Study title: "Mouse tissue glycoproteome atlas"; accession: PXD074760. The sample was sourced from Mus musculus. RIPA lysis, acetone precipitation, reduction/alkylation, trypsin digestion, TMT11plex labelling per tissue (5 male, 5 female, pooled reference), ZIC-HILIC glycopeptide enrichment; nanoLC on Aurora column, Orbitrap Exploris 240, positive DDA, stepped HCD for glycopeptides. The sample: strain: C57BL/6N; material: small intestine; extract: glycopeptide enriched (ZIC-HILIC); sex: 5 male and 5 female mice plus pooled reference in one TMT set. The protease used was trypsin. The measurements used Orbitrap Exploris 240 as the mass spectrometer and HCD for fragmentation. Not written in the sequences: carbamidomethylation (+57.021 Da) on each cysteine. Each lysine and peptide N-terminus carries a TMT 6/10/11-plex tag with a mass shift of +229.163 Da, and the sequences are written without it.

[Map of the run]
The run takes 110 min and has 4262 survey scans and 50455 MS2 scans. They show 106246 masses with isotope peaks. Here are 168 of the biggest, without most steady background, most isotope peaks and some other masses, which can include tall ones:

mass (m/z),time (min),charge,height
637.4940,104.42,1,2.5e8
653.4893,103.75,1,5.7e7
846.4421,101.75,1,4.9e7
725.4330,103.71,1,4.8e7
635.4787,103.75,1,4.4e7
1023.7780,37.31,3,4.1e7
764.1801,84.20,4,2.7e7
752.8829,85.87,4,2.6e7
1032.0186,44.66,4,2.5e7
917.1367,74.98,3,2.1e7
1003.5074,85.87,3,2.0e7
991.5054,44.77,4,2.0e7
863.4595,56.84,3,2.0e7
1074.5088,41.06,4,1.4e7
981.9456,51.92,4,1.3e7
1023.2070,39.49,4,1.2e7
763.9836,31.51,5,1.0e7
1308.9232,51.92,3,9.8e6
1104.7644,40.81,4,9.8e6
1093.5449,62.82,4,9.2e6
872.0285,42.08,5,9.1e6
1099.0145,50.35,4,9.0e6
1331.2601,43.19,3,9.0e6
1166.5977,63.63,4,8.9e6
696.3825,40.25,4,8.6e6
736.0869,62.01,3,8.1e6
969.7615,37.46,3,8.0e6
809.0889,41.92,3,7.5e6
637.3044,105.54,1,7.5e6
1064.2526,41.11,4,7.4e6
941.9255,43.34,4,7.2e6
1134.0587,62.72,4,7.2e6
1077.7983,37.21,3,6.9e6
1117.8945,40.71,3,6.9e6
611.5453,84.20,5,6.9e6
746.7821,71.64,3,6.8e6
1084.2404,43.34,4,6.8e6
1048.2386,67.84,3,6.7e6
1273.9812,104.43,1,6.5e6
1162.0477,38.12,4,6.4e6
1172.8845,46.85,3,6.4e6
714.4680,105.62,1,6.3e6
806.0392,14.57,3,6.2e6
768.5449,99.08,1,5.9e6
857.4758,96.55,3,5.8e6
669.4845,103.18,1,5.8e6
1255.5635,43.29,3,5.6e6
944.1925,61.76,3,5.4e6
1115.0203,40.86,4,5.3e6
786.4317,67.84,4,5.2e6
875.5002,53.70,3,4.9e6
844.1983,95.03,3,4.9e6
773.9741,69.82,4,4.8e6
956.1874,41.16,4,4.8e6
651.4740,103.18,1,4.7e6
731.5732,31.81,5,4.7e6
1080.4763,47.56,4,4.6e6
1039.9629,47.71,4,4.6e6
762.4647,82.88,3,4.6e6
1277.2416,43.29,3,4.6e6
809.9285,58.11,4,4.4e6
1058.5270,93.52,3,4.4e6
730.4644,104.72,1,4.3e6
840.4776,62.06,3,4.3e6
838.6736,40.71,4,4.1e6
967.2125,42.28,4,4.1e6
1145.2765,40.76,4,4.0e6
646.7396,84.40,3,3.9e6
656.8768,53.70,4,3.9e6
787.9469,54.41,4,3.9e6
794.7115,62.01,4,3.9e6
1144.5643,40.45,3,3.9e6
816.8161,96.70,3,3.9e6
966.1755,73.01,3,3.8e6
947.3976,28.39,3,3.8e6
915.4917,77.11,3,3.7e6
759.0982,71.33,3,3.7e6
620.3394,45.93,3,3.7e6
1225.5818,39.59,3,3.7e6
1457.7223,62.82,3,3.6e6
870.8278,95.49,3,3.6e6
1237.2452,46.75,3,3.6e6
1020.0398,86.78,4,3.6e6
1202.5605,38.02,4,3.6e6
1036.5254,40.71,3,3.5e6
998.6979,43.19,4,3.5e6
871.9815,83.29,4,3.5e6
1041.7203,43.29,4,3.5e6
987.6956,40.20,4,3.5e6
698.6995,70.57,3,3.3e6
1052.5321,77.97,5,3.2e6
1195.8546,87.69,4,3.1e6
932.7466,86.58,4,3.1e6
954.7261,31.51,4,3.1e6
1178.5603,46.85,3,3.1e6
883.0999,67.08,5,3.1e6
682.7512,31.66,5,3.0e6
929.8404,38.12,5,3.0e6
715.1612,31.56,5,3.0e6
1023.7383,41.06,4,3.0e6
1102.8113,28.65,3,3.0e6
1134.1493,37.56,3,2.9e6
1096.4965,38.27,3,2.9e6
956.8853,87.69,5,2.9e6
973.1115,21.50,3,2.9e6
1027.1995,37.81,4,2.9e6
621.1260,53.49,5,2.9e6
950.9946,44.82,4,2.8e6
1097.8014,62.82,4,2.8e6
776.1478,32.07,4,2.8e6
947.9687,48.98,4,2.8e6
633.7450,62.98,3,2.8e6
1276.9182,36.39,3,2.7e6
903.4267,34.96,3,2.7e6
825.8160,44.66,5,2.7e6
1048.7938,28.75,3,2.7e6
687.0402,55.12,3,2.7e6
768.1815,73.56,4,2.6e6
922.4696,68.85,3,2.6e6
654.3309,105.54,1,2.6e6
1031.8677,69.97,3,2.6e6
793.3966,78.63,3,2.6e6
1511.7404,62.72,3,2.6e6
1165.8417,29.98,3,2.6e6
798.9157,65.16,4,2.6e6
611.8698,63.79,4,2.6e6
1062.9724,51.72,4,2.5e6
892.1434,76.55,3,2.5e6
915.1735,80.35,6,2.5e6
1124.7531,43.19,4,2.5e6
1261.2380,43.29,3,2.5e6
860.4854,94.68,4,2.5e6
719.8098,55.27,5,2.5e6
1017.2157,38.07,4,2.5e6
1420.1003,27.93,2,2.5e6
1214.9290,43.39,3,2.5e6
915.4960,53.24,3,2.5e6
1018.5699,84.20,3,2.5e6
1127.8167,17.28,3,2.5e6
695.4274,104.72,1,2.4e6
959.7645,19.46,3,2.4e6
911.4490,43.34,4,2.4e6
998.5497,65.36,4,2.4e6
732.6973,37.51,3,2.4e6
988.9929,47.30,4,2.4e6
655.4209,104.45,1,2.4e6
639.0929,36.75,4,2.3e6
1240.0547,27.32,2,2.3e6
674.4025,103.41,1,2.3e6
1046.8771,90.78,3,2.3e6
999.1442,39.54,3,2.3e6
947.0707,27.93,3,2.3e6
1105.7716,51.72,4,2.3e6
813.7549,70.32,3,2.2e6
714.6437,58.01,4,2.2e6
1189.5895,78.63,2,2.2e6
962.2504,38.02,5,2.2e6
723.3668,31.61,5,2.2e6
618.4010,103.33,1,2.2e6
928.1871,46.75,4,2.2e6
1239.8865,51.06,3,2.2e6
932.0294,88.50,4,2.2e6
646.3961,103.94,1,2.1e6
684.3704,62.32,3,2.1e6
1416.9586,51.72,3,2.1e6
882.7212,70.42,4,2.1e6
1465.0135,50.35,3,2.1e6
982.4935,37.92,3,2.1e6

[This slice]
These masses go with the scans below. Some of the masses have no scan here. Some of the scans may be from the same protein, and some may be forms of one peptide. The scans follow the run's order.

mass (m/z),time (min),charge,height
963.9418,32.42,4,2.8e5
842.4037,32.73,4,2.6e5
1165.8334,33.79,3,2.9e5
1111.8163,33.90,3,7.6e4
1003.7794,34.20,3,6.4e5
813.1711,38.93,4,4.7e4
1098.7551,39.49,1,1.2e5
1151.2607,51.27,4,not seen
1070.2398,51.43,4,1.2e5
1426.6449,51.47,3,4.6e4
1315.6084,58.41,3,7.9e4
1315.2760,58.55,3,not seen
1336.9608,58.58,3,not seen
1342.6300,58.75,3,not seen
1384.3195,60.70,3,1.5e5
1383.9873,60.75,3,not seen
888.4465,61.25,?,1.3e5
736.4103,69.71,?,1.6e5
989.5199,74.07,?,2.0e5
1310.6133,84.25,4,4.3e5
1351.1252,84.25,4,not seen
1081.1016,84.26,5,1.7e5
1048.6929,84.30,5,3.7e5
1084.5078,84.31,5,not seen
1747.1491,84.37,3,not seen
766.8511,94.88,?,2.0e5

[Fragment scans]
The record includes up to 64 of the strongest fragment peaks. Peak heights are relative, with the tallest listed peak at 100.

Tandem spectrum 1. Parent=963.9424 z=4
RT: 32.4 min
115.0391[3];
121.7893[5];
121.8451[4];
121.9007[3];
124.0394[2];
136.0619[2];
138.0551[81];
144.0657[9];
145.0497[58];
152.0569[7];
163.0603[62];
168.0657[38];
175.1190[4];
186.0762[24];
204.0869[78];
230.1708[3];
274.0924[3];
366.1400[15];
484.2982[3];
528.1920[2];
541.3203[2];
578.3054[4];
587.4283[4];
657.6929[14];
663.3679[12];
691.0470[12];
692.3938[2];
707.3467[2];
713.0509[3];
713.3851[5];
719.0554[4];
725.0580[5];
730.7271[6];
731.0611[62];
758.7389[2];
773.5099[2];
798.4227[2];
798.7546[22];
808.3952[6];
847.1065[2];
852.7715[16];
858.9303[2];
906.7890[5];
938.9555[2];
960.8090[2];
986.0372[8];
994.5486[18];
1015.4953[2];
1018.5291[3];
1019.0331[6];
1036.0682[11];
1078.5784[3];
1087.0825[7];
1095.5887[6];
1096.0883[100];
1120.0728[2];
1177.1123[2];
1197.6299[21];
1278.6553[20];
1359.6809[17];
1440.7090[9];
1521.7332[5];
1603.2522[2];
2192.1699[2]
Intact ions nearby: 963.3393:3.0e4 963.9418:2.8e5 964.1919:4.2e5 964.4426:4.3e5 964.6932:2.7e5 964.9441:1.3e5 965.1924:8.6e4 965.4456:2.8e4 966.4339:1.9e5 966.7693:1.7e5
What each peak is: y1 175.12, y4 578.31, y5 707.35, y6 808.40, b1 587.43, b2 773.51, b4++ 484.30, b5++ 541.32, oxonium HexNAc fragment 138.06, oxonium HexNAc fragment 144.07, oxonium HexNAc-2H2O 168.07, oxonium HexNAc-H2O 186.08, oxonium HexNAc 204.09, oxonium HexHexNAc 366.14, oxonium Hex2HexNAc 528.19, Y0+++ 663.37, Y1+++ 731.06, Y2+++ 798.75, Y3+++ 852.77, Y4+++ 906.79, Y5+++ 960.81, Y0++ 994.55, Y1++ 1096.09, Y2++ 1197.63, Y3++ 1278.66, Y4++ 1359.68, Y5++ 1440.71, cleaved tag 230.17
Interpretation: KWGHNVTEFQQR plus an N-glycan near 1865 Da; its composition is open [strong, 90%]

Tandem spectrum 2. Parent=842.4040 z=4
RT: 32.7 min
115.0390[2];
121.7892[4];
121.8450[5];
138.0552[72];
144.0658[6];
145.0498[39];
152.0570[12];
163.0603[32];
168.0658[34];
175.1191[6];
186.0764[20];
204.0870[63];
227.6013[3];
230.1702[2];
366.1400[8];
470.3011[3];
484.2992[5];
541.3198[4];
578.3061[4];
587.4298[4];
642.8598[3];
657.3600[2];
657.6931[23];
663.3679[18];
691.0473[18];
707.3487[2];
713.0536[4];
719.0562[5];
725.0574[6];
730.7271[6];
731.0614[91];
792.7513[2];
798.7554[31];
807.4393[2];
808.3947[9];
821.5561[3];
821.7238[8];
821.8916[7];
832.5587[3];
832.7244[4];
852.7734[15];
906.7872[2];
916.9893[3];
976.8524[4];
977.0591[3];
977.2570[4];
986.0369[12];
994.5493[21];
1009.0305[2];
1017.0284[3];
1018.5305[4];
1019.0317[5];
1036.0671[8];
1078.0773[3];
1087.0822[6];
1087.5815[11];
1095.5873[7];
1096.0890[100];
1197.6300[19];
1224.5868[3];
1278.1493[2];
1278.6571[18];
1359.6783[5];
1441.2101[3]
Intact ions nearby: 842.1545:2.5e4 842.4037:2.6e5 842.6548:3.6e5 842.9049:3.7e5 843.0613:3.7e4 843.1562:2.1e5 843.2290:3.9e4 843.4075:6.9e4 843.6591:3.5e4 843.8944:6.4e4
What each peak is: y1 175.12, y4 578.31, y5 707.35, y6 808.39, b1 587.43, b4++ 484.30, b5++ 541.32, oxonium HexNAc fragment 138.06, oxonium HexNAc fragment 144.07, oxonium HexNAc-2H2O 168.07, oxonium HexNAc-H2O 186.08, oxonium HexNAc 204.09, oxonium HexHexNAc 366.14, Y0+++ 663.37, Y1+++ 731.06, Y2+++ 798.76, Y3+++ 852.77, Y4+++ 906.79, Y0++ 994.55, Y1++ 1096.09, Y2++ 1197.63, Y3++ 1278.66, Y4++ 1359.68, cleaved tag 230.17
Interpretation: KWGHNVTEFQQR plus an N-glycan near 1379 Da; its composition is open [strong, 90%]

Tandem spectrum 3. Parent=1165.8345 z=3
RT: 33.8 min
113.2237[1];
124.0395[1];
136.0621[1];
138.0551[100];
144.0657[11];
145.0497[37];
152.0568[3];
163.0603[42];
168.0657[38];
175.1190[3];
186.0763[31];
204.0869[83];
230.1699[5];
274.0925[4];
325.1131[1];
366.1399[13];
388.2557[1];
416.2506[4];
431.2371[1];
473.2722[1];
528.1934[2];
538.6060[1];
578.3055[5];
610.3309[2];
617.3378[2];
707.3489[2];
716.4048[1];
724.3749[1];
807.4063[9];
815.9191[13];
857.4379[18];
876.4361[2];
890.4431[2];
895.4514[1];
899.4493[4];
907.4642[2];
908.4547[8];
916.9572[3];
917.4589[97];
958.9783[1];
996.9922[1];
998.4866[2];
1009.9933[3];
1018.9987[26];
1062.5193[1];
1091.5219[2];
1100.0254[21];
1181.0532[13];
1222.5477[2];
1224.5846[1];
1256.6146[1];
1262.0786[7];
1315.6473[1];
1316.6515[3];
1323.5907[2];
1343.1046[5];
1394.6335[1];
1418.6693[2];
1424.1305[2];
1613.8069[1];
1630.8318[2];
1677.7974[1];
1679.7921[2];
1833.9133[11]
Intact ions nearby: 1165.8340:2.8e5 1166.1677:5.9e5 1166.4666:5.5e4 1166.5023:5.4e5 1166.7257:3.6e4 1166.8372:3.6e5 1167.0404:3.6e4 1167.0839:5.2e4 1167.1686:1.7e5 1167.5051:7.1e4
What each peak is: y1 175.12, y3 431.24, y4 578.31, y5 707.35, y7 907.46, b1 416.25, b2 473.27, b3 610.33, b4 724.37, y7-NH3 890.44, a1 388.26, oxonium HexNAc fragment 138.06, oxonium HexNAc fragment 144.07, oxonium HexNAc-2H2O 168.07, oxonium HexNAc-H2O 186.08, oxonium HexNAc 204.09, oxonium HexHexNAc 366.14, oxonium Hex2HexNAc 528.19, Y0++ 815.92, Y1++ 917.46, Y2++ 1019.00, Y3++ 1100.03, Y4++ 1181.05, Y5++ 1262.08, Y0 1630.83, Y1 1833.91, cleaved tag 230.17
Interpretation: WGHNVTEFQQR carrying about 1865 Da of N-glycan of unsettled composition [strong, 90%]

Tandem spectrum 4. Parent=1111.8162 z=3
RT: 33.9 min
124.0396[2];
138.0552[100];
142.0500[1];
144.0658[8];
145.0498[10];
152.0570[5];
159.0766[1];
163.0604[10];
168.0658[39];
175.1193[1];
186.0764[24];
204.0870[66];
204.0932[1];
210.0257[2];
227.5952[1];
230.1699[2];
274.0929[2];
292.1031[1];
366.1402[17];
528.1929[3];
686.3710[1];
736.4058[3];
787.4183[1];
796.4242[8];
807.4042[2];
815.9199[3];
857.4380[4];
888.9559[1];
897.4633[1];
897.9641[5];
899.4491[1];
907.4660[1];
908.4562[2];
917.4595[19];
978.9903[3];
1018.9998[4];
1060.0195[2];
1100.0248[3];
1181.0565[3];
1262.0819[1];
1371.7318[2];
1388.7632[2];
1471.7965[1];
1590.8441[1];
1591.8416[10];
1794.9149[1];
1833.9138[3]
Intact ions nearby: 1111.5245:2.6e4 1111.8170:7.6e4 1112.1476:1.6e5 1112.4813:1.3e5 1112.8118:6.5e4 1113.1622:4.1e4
What each peak is: y1 175.12, y7 907.47, oxonium HexNAc fragment 138.06, oxonium HexNAc fragment 144.07, oxonium HexNAc-2H2O 168.07, oxonium HexNAc-H2O 186.08, oxonium HexNAc 204.09, oxonium HexHexNAc 366.14, oxonium Hex2HexNAc 528.19, Y0++ 815.92, Y1++ 917.46, Y2++ 1019.00, Y3++ 1100.02, Y4++ 1181.06, Y5++ 1262.08, Y1 1833.91, cleaved tag 230.17
Interpretation: WGHNVTEFQQR with an N-glycan of about 1703 Da, composition not settled [strong, 90%]

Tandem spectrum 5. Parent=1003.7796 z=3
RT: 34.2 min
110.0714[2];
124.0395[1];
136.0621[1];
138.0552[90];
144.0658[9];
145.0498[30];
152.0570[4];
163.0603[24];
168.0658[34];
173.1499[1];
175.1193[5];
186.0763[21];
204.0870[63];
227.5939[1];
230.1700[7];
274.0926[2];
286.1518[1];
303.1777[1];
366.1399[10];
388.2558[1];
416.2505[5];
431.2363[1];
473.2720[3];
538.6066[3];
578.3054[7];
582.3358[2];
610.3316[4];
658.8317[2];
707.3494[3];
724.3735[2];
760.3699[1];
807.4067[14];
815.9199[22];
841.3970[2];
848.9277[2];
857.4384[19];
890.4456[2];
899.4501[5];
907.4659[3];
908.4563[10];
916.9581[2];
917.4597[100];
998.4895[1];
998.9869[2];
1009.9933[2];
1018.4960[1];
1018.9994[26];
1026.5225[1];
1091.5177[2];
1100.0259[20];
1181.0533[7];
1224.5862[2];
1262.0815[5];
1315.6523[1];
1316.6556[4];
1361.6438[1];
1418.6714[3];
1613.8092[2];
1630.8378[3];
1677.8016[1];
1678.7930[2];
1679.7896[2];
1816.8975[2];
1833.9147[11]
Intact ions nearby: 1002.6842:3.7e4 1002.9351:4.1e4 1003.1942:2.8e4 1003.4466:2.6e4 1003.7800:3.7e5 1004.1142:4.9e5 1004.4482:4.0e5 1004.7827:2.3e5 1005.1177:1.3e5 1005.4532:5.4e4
What each peak is: y1 175.12, y2 303.18, y3 431.24, y4 578.31, y5 707.35, y7 907.47, b1 416.25, b2 473.27, b3 610.33, b4 724.37, y2-NH3 286.15, y7-NH3 890.45, a1 388.26, a3 582.34, oxonium HexNAc fragment 138.06, oxonium HexNAc fragment 144.07, oxonium HexNAc-2H2O 168.07, oxonium HexNAc-H2O 186.08, oxonium HexNAc 204.09, oxonium HexHexNAc 366.14, Y0++ 815.92, Y1++ 917.46, Y2++ 1019.00, Y3++ 1100.03, Y4++ 1181.05, Y5++ 1262.08, Y0 1630.84, Y1 1833.91, immonium H 110.07, cleaved tag 230.17
Interpretation: WGHN(HexNAc2Hex6)VTEFQQR [strong, 90%]

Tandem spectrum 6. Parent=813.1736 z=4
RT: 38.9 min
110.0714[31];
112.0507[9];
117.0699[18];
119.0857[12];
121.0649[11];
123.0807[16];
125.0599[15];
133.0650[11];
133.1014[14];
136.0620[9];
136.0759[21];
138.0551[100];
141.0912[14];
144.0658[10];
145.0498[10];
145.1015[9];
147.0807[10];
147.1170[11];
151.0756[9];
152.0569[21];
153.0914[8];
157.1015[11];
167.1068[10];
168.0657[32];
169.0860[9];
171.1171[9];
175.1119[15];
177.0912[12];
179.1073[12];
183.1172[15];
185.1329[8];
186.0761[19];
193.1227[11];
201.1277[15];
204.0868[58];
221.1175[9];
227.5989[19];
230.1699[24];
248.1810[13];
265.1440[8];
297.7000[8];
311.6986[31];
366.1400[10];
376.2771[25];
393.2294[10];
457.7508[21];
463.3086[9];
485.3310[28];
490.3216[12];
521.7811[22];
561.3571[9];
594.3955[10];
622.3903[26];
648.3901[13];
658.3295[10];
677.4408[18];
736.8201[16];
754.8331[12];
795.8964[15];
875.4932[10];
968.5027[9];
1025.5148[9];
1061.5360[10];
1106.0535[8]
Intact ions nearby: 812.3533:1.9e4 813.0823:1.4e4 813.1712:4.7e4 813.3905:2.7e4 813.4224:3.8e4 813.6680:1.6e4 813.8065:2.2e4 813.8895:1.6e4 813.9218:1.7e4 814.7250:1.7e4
What each peak is: y1 376.28, y2 490.32, y3 561.36, y4 648.39, y14++ 1025.51, b3 485.33, b4 622.39, b4++ 311.70, b5++ 393.23, b6++ 457.75, b7++ 521.78, b10++ 658.33, a4 594.40, immonium H 110.07, immonium Y 136.08, cleaved tag 230.17
Interpretation: AIAHYEQSADYYKGEESNSSANK [very strong, 99%]

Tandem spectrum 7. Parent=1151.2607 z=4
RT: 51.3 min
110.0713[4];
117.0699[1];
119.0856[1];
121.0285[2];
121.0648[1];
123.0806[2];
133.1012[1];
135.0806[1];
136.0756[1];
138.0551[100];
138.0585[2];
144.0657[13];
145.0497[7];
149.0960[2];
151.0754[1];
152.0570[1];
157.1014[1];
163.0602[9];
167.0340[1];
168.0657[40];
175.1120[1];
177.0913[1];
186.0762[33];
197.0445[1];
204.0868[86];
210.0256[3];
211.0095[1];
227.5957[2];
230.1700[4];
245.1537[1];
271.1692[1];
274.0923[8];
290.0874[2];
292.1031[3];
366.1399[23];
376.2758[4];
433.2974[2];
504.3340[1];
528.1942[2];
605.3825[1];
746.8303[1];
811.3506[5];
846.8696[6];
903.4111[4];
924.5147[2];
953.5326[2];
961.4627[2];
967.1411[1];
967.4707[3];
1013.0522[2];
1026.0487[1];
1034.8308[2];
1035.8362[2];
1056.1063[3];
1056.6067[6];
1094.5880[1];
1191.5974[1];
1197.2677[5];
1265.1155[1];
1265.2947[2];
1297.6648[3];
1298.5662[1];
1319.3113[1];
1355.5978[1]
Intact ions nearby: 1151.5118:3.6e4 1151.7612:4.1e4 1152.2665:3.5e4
What each peak is: y1 376.28, y2 504.33, y3 605.38, y7 1094.59, b9 1298.57, b10 1355.60, b11++ 746.83, b12++ 811.35, b13++ 846.87, b14++ 903.41, oxonium HexNAc fragment 138.06, oxonium HexNAc fragment 144.07, oxonium HexNAc-2H2O 168.07, oxonium HexNAc-H2O 186.08, oxonium HexNAc 204.09, oxonium HexHexNAc 366.14, oxonium Hex2HexNAc 528.19, Y0+++ 967.14, Y1+++ 1034.83, immonium H 110.07, immonium Y 136.08, cleaved tag 230.17, Y0+++ 13C 967.47
Interpretation: QGDQYSCMVGHEALPMNFTQK, glycosylated (about 1703 Da of glycan, composition uncertain) [strong, 90%]

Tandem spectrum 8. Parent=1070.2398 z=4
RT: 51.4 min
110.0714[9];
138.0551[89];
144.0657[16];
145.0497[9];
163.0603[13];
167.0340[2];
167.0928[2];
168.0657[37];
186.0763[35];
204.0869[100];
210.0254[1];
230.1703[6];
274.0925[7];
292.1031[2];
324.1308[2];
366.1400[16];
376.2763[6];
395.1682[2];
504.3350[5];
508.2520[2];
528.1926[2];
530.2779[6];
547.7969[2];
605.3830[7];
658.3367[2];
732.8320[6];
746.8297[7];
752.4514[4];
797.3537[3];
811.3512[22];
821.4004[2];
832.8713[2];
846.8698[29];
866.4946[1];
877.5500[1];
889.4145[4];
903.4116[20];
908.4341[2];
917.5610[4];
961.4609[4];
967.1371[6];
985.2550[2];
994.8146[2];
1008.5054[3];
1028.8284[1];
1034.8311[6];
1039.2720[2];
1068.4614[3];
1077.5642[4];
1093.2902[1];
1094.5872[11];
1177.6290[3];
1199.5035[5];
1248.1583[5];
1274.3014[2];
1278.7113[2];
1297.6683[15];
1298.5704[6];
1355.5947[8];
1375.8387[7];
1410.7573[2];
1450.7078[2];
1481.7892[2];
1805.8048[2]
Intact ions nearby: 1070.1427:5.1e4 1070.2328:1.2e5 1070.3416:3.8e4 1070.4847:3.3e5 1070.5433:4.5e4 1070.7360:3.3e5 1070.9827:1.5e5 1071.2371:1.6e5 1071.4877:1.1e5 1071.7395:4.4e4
What each peak is: y1 376.28, y2 504.34, y3 605.38, y4 752.45, y5 866.49, y7 1094.59, y7++ 547.80, y9 1278.71, b3 530.28, b4 658.34, b5 821.40, b6 908.43, b7 1068.46, b8 1199.50, b9 1298.57, b10 1355.59, b11++ 746.83, b12++ 811.35, b13++ 846.87, b14 1805.80, b14++ 903.41, y7-NH3 1077.56, oxonium HexNAc fragment 138.06, oxonium HexNAc fragment 144.07, oxonium HexNAc-2H2O 168.07, oxonium HexNAc-H2O 186.08, oxonium HexNAc 204.09, oxonium HexHexNAc 366.14, oxonium Hex2HexNAc 528.19, Y0+++ 967.14, Y1+++ 1034.83, GHE internal 324.13, GHEA internal 395.17, immonium H 110.07, cleaved tag 230.17
Interpretation: QGDQYSCMVGHEALPMNFTQK carrying about 1379 Da of N-glycan of unsettled composition [strong, 90%]

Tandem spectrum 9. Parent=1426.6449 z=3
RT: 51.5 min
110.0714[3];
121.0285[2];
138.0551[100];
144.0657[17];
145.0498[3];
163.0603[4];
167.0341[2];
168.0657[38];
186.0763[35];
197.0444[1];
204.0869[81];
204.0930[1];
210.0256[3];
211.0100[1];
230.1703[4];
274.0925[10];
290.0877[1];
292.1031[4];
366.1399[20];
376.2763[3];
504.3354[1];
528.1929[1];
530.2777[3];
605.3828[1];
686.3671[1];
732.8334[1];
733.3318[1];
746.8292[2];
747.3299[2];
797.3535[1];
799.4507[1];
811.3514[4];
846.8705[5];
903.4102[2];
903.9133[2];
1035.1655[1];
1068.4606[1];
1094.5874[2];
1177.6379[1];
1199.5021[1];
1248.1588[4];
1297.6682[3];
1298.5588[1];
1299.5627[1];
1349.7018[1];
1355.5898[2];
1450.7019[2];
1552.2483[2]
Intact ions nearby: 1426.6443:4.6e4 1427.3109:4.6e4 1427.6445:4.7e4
What each peak is: none made
Interpretation: unassigned

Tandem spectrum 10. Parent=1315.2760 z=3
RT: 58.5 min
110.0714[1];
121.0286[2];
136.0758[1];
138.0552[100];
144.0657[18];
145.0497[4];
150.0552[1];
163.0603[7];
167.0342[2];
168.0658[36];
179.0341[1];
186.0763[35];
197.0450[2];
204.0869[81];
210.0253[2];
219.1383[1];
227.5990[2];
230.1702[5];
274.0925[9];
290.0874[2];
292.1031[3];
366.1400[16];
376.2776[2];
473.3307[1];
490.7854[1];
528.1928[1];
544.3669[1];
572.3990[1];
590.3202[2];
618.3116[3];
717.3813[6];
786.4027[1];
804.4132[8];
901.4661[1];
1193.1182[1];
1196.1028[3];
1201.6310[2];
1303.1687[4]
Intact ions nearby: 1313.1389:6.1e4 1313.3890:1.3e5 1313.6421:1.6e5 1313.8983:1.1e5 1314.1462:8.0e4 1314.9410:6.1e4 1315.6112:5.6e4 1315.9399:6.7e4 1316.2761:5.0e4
What each peak is: y3 572.40, b3 618.31, b4 717.38, b5 804.41, b6 901.47, b5-H2O 786.40, a3 590.32, oxonium HexNAc fragment 138.06, oxonium HexNAc fragment 144.07, oxonium HexNAc-2H2O 168.07, oxonium HexNAc-H2O 186.08, oxonium HexNAc 204.09, oxonium HexHexNAc 366.14, oxonium Hex2HexNAc 528.19, Y0++ 1201.63, Y1++ 1303.17, immonium Y 136.08, cleaved tag 230.17
Interpretation: DCLVSPPFSYNGTYKPV plus an N-glycan near 1541 Da; its composition is open, taking the precursor as the M+1 isotope peak [strong, 90%]

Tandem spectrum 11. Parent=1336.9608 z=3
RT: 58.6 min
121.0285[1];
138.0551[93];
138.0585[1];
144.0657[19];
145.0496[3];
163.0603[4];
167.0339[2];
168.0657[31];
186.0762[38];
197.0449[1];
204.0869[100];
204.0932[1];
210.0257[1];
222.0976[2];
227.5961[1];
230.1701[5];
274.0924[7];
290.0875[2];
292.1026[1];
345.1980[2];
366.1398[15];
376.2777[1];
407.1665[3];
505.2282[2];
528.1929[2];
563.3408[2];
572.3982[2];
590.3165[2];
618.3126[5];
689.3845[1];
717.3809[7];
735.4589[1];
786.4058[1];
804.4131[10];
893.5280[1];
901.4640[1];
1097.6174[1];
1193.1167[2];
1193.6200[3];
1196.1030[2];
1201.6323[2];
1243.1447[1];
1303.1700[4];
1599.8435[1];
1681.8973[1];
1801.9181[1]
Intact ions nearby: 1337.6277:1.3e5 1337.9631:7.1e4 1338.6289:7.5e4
What each peak is: y3 572.40, y4 735.46, y6 893.53, b1 345.20, b2 505.23, b3 618.31, b4 717.38, b5 804.41, b6 901.46, b5-H2O 786.41, a3 590.32, a4 689.38, oxonium HexNAc fragment 138.06, oxonium HexNAc fragment 144.07, oxonium HexNAc-2H2O 168.07, oxonium HexNAc-H2O 186.08, oxonium HexNAc 204.09, oxonium HexHexNAc 366.14, oxonium Hex2HexNAc 528.19, Y0++ 1201.63, Y1++ 1303.17, cleaved tag 230.17
Interpretation: DCLVSPPFSYNGTYKPV, glycosylated (about 1607 Da of glycan, composition uncertain) [strong, 90%]

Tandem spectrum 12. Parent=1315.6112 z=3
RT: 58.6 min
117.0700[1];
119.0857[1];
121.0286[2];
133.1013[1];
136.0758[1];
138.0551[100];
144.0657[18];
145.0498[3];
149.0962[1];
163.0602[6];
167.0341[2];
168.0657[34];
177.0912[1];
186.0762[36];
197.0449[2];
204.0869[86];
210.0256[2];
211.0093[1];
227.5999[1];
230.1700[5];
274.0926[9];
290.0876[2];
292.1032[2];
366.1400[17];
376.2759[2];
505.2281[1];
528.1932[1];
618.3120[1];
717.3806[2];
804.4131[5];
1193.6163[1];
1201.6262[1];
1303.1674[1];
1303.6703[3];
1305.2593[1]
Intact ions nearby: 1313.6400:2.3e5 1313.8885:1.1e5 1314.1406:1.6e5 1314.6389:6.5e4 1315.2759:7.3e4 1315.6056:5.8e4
What each peak is: b2 505.23, b3 618.31, b4 717.38, b5 804.41, oxonium HexNAc fragment 138.06, oxonium HexNAc fragment 144.07, oxonium HexNAc-2H2O 168.07, oxonium HexNAc-H2O 186.08, oxonium HexNAc 204.09, oxonium HexHexNAc 366.14, oxonium Hex2HexNAc 528.19, Y0++ 1201.63, Y1++ 1303.17, immonium Y 136.08, cleaved tag 230.17, Y1++ 13C 1303.67
Interpretation: DCLVSPPFSYNGTYKPV, glycosylated (about 1541 Da of glycan, composition uncertain), taking the precursor as the M+2 isotope peak [strong, 90%]

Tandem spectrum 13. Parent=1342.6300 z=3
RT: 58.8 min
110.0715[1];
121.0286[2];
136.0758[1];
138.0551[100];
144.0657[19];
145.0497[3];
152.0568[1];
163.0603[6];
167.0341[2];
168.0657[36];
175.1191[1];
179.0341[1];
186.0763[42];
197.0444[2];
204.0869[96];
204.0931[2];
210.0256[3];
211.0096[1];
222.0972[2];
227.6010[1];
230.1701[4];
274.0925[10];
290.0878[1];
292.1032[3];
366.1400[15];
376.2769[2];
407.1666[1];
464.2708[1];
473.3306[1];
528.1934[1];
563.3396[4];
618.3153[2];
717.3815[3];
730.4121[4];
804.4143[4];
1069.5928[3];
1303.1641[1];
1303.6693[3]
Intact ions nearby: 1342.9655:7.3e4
What each peak is: none made
Interpretation: not identified

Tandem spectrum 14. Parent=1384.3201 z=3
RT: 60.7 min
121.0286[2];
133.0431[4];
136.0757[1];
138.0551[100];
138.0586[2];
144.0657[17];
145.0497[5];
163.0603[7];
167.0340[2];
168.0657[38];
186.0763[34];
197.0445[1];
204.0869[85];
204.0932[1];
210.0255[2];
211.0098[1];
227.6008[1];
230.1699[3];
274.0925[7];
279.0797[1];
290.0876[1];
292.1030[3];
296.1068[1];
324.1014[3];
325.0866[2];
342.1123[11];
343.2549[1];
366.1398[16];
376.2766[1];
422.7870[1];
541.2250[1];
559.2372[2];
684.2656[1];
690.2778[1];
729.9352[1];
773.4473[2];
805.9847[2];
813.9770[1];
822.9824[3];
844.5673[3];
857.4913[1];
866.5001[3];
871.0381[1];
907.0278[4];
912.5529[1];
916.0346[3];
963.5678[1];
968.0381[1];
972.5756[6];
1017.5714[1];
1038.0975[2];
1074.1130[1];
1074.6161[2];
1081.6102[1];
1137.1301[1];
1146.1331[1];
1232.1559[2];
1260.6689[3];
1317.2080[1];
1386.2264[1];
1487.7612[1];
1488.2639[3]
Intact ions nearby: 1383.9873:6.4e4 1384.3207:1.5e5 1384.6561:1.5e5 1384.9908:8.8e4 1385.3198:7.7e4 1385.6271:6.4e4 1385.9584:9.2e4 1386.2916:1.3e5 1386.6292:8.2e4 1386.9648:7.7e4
What each peak is: y2 342.11, y6 684.27, b1 343.25, b4 844.57, b4++ 422.79, b13++ 871.04, y2-H2O 324.10, b12-NH3++ 805.98, oxonium HexNAc fragment 138.06, oxonium HexNAc fragment 144.07, oxonium HexNAc-2H2O 168.07, oxonium HexNAc-H2O 186.08, oxonium HexNAc 204.09, oxonium HexHexNAc 366.14, Y0++ 1386.23, Y1++ 1487.76, immonium C(cam) 133.04, immonium Y 136.08, cleaved tag 230.17, Y1++ 13C 1488.26
Interpretation: LSGKPTNVSVSVIMSEGDGICY, glycosylated (about 1379 Da of glycan, composition uncertain), taking the precursor as the M+1 isotope peak [strong, 90%]

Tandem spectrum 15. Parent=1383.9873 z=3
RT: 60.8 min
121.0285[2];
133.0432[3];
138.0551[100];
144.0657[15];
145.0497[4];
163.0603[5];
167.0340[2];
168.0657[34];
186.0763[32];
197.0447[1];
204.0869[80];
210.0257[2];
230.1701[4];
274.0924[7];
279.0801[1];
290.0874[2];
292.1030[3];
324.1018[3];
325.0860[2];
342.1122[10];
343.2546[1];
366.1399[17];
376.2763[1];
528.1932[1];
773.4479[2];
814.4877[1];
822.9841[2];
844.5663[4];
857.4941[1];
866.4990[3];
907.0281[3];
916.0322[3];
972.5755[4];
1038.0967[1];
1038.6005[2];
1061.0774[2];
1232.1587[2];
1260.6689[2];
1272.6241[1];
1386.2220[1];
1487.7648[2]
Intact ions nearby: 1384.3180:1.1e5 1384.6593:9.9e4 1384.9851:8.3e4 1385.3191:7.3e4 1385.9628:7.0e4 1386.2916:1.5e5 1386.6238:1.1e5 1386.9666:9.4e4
What each peak is: none made
Interpretation: unassigned

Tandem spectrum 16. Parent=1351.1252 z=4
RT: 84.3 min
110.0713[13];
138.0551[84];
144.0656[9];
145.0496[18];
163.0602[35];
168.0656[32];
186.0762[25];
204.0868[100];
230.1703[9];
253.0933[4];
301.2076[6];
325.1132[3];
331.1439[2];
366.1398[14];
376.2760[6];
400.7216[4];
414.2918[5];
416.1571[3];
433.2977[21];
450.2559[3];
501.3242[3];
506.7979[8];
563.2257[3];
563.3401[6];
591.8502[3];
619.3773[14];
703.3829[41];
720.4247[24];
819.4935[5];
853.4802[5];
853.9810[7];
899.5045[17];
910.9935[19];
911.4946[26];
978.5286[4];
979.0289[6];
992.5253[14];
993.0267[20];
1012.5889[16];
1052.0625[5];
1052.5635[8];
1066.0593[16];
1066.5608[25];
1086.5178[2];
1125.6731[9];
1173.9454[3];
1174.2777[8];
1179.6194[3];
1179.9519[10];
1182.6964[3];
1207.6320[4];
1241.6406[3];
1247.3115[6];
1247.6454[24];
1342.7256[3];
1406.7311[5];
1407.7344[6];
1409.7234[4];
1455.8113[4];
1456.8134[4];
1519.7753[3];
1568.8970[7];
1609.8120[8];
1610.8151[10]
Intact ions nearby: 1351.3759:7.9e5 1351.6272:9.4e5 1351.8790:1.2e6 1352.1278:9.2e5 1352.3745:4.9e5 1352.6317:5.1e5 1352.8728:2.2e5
What each peak is: y1 376.28, y2 433.30, y3 619.38, y4 720.42, y5 819.49, y11 1406.73, b1 301.21, b2 414.29, b3 501.32, b5 703.38, b7 899.50, b8 1012.59, b9 1125.67, b10 1182.70, b11 1342.73, b12 1455.81, b13 1568.90, b14++ 853.48, b15++ 910.99, b16++ 992.53, b17++ 1066.06, y27-H2O++ 1609.81, oxonium HexNAc fragment 138.06, oxonium HexNAc fragment 144.07, oxonium HexNAc-2H2O 168.07, oxonium HexNAc-H2O 186.08, oxonium HexNAc 204.09, oxonium HexHexNAc 366.14, Y0+++ 1179.62, Y1+++ 1247.31, HD internal 253.09, IGC internal 331.14, HDY internal 416.16, HDYF internal 563.23, immonium H 110.07, cleaved tag 230.17, b14++ 13C 853.98, b15++ 13C 911.49, b16++ 13C 993.03, b17++ 13C 1066.56, Y0+++ 13C 1179.95, Y1+++ 13C 1247.65, y11 13C 1407.73, b12 13C 1456.81
Interpretation: ALSSDPVIIGCLIHDYFPSGTMN(HexNAc2Hex9)VTWGK [strong, 90%]

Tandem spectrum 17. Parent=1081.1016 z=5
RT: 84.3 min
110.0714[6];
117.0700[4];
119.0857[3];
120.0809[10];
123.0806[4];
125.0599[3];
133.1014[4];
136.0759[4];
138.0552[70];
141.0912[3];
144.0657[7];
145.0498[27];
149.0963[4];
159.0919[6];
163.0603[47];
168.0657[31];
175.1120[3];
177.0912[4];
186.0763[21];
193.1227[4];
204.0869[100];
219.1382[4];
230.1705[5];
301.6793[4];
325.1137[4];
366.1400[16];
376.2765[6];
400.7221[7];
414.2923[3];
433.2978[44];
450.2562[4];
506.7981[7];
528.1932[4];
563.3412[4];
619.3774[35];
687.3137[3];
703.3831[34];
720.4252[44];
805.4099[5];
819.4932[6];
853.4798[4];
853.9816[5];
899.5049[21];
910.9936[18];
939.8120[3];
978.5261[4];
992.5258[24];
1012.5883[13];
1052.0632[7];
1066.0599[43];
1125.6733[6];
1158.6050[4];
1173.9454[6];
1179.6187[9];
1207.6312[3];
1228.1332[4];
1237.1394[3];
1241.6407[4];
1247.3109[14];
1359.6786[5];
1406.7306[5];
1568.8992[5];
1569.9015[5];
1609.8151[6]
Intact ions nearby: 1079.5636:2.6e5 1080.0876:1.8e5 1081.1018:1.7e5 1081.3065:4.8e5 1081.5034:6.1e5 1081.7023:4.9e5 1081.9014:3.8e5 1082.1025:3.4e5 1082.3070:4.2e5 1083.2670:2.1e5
What each peak is: y1 376.28, y2 433.30, y3 619.38, y4 720.43, y5 819.49, y11 1406.73, b2 414.29, b5 703.38, b7 899.50, b8 1012.59, b9 1125.67, b13 1568.90, b14++ 853.48, b15++ 910.99, b16++ 992.53, b17++ 1066.06, b21++ 1237.14, b23++ 1359.68, y3-NH3++ 301.68, y27-H2O++ 1609.82, b21-H2O++ 1228.13, oxonium HexNAc fragment 138.06, oxonium HexNAc fragment 144.07, oxonium HexNAc-2H2O 168.07, oxonium HexNAc-H2O 186.08, oxonium HexNAc 204.09, oxonium HexHexNAc 366.14, oxonium Hex2HexNAc 528.19, Y0+++ 1179.62, Y1+++ 1247.31, immonium H 110.07, immonium F 120.08, immonium Y 136.08, immonium W 159.09, cleaved tag 230.17, b14++ 13C 853.98, b13 13C 1569.90
Interpretation: ALSSDPVIIGCLIHDYFPSGTMN(HexNAc2Hex9)VTWGK [strong, 90%]

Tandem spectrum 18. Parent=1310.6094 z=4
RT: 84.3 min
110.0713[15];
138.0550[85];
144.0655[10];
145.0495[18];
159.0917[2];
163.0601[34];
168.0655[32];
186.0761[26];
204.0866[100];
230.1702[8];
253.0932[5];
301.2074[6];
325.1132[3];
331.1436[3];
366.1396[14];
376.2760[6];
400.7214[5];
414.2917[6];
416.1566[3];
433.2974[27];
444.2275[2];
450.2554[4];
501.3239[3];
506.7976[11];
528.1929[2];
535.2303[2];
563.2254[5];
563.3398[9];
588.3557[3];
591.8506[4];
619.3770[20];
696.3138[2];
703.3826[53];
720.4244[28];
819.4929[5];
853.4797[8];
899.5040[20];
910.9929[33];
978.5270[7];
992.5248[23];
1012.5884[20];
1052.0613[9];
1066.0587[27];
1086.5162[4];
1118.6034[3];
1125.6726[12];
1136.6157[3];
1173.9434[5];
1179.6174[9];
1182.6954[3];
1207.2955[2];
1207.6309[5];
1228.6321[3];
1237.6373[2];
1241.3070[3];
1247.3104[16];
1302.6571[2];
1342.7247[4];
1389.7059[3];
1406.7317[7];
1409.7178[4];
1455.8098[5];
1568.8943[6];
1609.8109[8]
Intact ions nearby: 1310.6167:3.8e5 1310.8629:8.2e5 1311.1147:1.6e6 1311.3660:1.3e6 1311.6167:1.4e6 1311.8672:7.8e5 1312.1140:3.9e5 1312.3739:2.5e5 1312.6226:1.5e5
What each peak is: y1 376.28, y2 433.30, y3 619.38, y4 720.42, y5 819.49, y11 1406.73, b1 301.21, b2 414.29, b3 501.32, b4 588.36, b5 703.38, b7 899.50, b8 1012.59, b9 1125.67, b10 1182.70, b11 1342.72, b12 1455.81, b13 1568.89, b14++ 853.48, b15++ 910.99, b16++ 992.52, b17++ 1066.06, b22++ 1302.66, y11-NH3 1389.71, y27-H2O++ 1609.81, oxonium HexNAc fragment 138.06, oxonium HexNAc fragment 144.07, oxonium HexNAc-2H2O 168.07, oxonium HexNAc-H2O 186.08, oxonium HexNAc 204.09, oxonium HexHexNAc 366.14, oxonium Hex2HexNAc 528.19, Y0+++ 1179.62, Y1+++ 1247.31, HD internal 253.09, IGC internal 331.14, HDY internal 416.16, IIGC internal 444.23, HDYF internal 563.23, immonium H 110.07, immonium W 159.09, cleaved tag 230.17
Interpretation: ALSSDPVIIGCLIHDYFPSGTMN(HexNAc2Hex8)VTWGK [strong, 90%]

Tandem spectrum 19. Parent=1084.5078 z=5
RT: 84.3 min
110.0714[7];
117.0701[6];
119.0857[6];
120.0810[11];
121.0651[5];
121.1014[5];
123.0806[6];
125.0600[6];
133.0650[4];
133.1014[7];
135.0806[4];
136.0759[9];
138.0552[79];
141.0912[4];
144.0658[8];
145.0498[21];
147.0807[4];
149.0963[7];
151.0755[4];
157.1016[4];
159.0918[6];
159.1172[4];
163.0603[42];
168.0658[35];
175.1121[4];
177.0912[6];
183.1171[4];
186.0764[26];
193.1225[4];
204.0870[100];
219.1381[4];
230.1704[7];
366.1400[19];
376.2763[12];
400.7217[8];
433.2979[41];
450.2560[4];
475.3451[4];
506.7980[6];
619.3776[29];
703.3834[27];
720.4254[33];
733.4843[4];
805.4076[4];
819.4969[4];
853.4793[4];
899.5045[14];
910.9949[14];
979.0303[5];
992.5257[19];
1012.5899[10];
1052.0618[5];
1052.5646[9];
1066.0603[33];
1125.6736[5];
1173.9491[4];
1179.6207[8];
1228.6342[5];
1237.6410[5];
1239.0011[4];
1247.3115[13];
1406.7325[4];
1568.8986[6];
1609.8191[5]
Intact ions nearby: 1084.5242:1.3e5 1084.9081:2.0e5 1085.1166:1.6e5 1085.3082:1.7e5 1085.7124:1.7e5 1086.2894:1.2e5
What each peak is: y1 376.28, y2 433.30, y3 619.38, y4 720.43, y5 819.50, y11 1406.73, b5 703.38, b7 899.50, b8 1012.59, b9 1125.67, b13 1568.90, b14++ 853.48, b15++ 910.99, b16++ 992.53, b17++ 1066.06, y27-H2O++ 1609.82, oxonium HexNAc fragment 138.06, oxonium HexNAc fragment 144.07, oxonium HexNAc-2H2O 168.07, oxonium HexNAc-H2O 186.08, oxonium HexNAc 204.09, oxonium HexHexNAc 366.14, Y0+++ 1179.62, Y1+++ 1247.31, immonium H 110.07, immonium F 120.08, immonium Y 136.08, immonium W 159.09, cleaved tag 230.17
Interpretation: ALSSDPVIIGCLIHDYFPSGTMNVTWGK with an N-glycan of about 1882 Da, composition not settled [strong, 90%]

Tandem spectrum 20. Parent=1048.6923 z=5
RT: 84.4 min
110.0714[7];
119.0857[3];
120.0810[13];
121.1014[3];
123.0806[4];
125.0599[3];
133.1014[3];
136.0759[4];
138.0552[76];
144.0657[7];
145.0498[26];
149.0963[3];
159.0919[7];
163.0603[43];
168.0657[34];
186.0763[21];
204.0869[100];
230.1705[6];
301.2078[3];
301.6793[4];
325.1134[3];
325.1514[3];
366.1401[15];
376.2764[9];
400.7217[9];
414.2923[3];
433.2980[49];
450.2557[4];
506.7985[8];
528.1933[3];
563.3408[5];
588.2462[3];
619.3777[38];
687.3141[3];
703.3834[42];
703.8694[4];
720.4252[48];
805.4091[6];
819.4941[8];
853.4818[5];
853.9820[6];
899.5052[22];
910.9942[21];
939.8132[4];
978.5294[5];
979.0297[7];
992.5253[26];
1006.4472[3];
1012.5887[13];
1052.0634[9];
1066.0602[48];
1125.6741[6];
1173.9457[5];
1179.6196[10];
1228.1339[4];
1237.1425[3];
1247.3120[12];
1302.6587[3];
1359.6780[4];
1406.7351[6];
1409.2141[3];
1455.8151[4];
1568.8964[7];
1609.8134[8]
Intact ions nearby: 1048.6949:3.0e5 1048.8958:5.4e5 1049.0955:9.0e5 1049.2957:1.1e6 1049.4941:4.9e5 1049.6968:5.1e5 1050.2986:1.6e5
What each peak is: y1 376.28, y2 433.30, y3 619.38, y4 720.43, y5 819.49, y11 1406.74, y11++ 703.87, b1 301.21, b2 414.29, b5 703.38, b7 899.51, b8 1012.59, b9 1125.67, b12 1455.82, b13 1568.90, b14++ 853.48, b15++ 910.99, b16++ 992.53, b17++ 1066.06, b21++ 1237.14, b22++ 1302.66, b23++ 1359.68, b24++ 1409.21, y3-NH3++ 301.68, y27-H2O++ 1609.81, b21-H2O++ 1228.13, oxonium HexNAc fragment 138.06, oxonium HexNAc fragment 144.07, oxonium HexNAc-2H2O 168.07, oxonium HexNAc-H2O 186.08, oxonium HexNAc 204.09, oxonium HexHexNAc 366.14, oxonium Hex2HexNAc 528.19, Y0+++ 1179.62, Y1+++ 1247.31, PSGTMN internal 588.25, immonium H 110.07, immonium F 120.08, immonium Y 136.08, immonium W 159.09, cleaved tag 230.17, b14++ 13C 853.98
Interpretation: ALSSDPVIIGCLIHDYFPSGTMN(HexNAc2Hex8)VTWGK [strong, 90%]

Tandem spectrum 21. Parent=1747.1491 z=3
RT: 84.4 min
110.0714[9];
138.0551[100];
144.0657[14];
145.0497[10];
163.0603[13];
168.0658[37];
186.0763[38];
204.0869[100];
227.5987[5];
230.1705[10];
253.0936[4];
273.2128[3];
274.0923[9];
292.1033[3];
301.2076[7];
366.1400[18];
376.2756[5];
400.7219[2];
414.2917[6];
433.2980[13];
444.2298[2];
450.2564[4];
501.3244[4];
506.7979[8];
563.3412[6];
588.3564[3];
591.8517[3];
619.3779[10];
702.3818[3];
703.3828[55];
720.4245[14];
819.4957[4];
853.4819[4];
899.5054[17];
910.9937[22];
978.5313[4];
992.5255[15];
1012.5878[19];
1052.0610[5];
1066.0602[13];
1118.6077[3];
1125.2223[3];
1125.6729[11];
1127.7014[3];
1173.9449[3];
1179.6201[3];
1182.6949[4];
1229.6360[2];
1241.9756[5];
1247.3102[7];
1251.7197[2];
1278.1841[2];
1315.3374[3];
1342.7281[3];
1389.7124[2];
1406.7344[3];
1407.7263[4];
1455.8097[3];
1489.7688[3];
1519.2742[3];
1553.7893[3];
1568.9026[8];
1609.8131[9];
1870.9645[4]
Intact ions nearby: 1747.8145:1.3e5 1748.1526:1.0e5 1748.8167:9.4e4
What each peak is: y1 376.28, y2 433.30, y3 619.38, y4 720.42, y5 819.50, y11 1406.73, y12 1553.79, b1 301.21, b2 414.29, b3 501.32, b4 588.36, b5 703.38, b7 899.51, b8 1012.59, b9 1125.67, b10 1182.69, b11 1342.73, b12 1455.81, b13 1568.90, b14++ 853.48, b15++ 910.99, b16++ 992.53, b17++ 1066.06, y11-NH3 1389.71, y27-H2O++ 1609.81, a1 273.21, oxonium HexNAc fragment 138.06, oxonium HexNAc fragment 144.07, oxonium HexNAc-2H2O 168.07, oxonium HexNAc-H2O 186.08, oxonium HexNAc 204.09, oxonium HexHexNAc 366.14, Y0+++ 1179.62, Y1+++ 1247.31, HD internal 253.09, IIGC internal 444.23, immonium H 110.07, cleaved tag 230.17, y11 13C 1407.73
Interpretation: ALSSDPVIIGCLIHDYFPSGTMNVTWGK carrying about 1703 Da of N-glycan of unsettled composition [strong, 90%]

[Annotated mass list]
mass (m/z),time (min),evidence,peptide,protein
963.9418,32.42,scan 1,"KWGHNVTEFQQR with an N-glycan of about 1865 Da, composition not settled",Ero1a
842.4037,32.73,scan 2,"KWGHNVTEFQQR with an N-glycan of about 1379 Da, composition not settled",Ero1a
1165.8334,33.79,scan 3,"WGHNVTEFQQR, glycosylated (about 1865 Da of glycan, composition uncertain)",Ero1a
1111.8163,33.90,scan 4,WGHNVTEFQQR carrying about 1703 Da of N-glycan of unsettled composition,Ero1a
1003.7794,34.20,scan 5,WGHN(HexNAc2Hex6)VTEFQQR,Ero1a
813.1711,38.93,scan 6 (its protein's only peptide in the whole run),AIAHYEQSADYYKGEESNSSANK,Napa (or a close relative) (rests on one peptide)
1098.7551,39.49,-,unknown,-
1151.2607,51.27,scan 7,"QGDQYSCMVGHEALPMNFTQK, glycosylated (about 1703 Da of glycan, composition uncertain)",Ig alpha chain C region (P01878)
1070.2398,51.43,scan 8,QGDQYSCMVGHEALPMNFTQK plus an N-glycan near 1379 Da; its composition is open,Ig alpha chain C region (P01878)
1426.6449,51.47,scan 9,unknown,-
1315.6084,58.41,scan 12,"DCLVSPPFSYNGTYKPV with an N-glycan of about 1541 Da, composition not settled, taking the precursor as the M+2 isotope peak",Aoc1
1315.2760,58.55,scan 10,"DCLVSPPFSYNGTYKPV carrying about 1541 Da of N-glycan of unsettled composition, taking the precursor as the M+1 isotope peak",Aoc1
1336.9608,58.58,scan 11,"DCLVSPPFSYNGTYKPV, glycosylated (about 1607 Da of glycan, composition uncertain)",Aoc1
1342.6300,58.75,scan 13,unknown,-
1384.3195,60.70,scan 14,"LSGKPTNVSVSVIMSEGDGICY, glycosylated (about 1379 Da of glycan, composition uncertain), taking the precursor as the M+1 isotope peak",Ig alpha chain C region (P01878)
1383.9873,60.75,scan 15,unknown,-
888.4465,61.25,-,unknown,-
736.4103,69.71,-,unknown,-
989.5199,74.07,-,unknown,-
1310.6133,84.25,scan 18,ALSSDPVIIGCLIHDYFPSGTMN(HexNAc2Hex8)VTWGK,Ig alpha chain C region (P01878)
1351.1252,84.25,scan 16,ALSSDPVIIGCLIHDYFPSGTMN(HexNAc2Hex9)VTWGK,Ig alpha chain C region (P01878)
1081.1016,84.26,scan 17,ALSSDPVIIGCLIHDYFPSGTMN(HexNAc2Hex9)VTWGK,Ig alpha chain C region (P01878)
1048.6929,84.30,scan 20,ALSSDPVIIGCLIHDYFPSGTMN(HexNAc2Hex8)VTWGK,Ig alpha chain C region (P01878)
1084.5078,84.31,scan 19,"ALSSDPVIIGCLIHDYFPSGTMNVTWGK, glycosylated (about 1882 Da of glycan, composition uncertain)",Ig alpha chain C region (P01878)
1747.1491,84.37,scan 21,"ALSSDPVIIGCLIHDYFPSGTMNVTWGK, glycosylated (about 1703 Da of glycan, composition uncertain)",Ig alpha chain C region (P01878)
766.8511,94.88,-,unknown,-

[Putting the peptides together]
- Scans 1, 2, 3, 4 and 5: 2 peptides of ERO1-like protein alpha (Ero1a, Q8R180). These scans cover residues 272-283 of its 464 residues.
- Scans 7, 8, 14, 16, 17, 18, 19, 20 and 21: 3 peptides of Ig alpha chain C region (P01878). These scans cover residues 16-43, 298-318 and 323-344 of its 344 residues.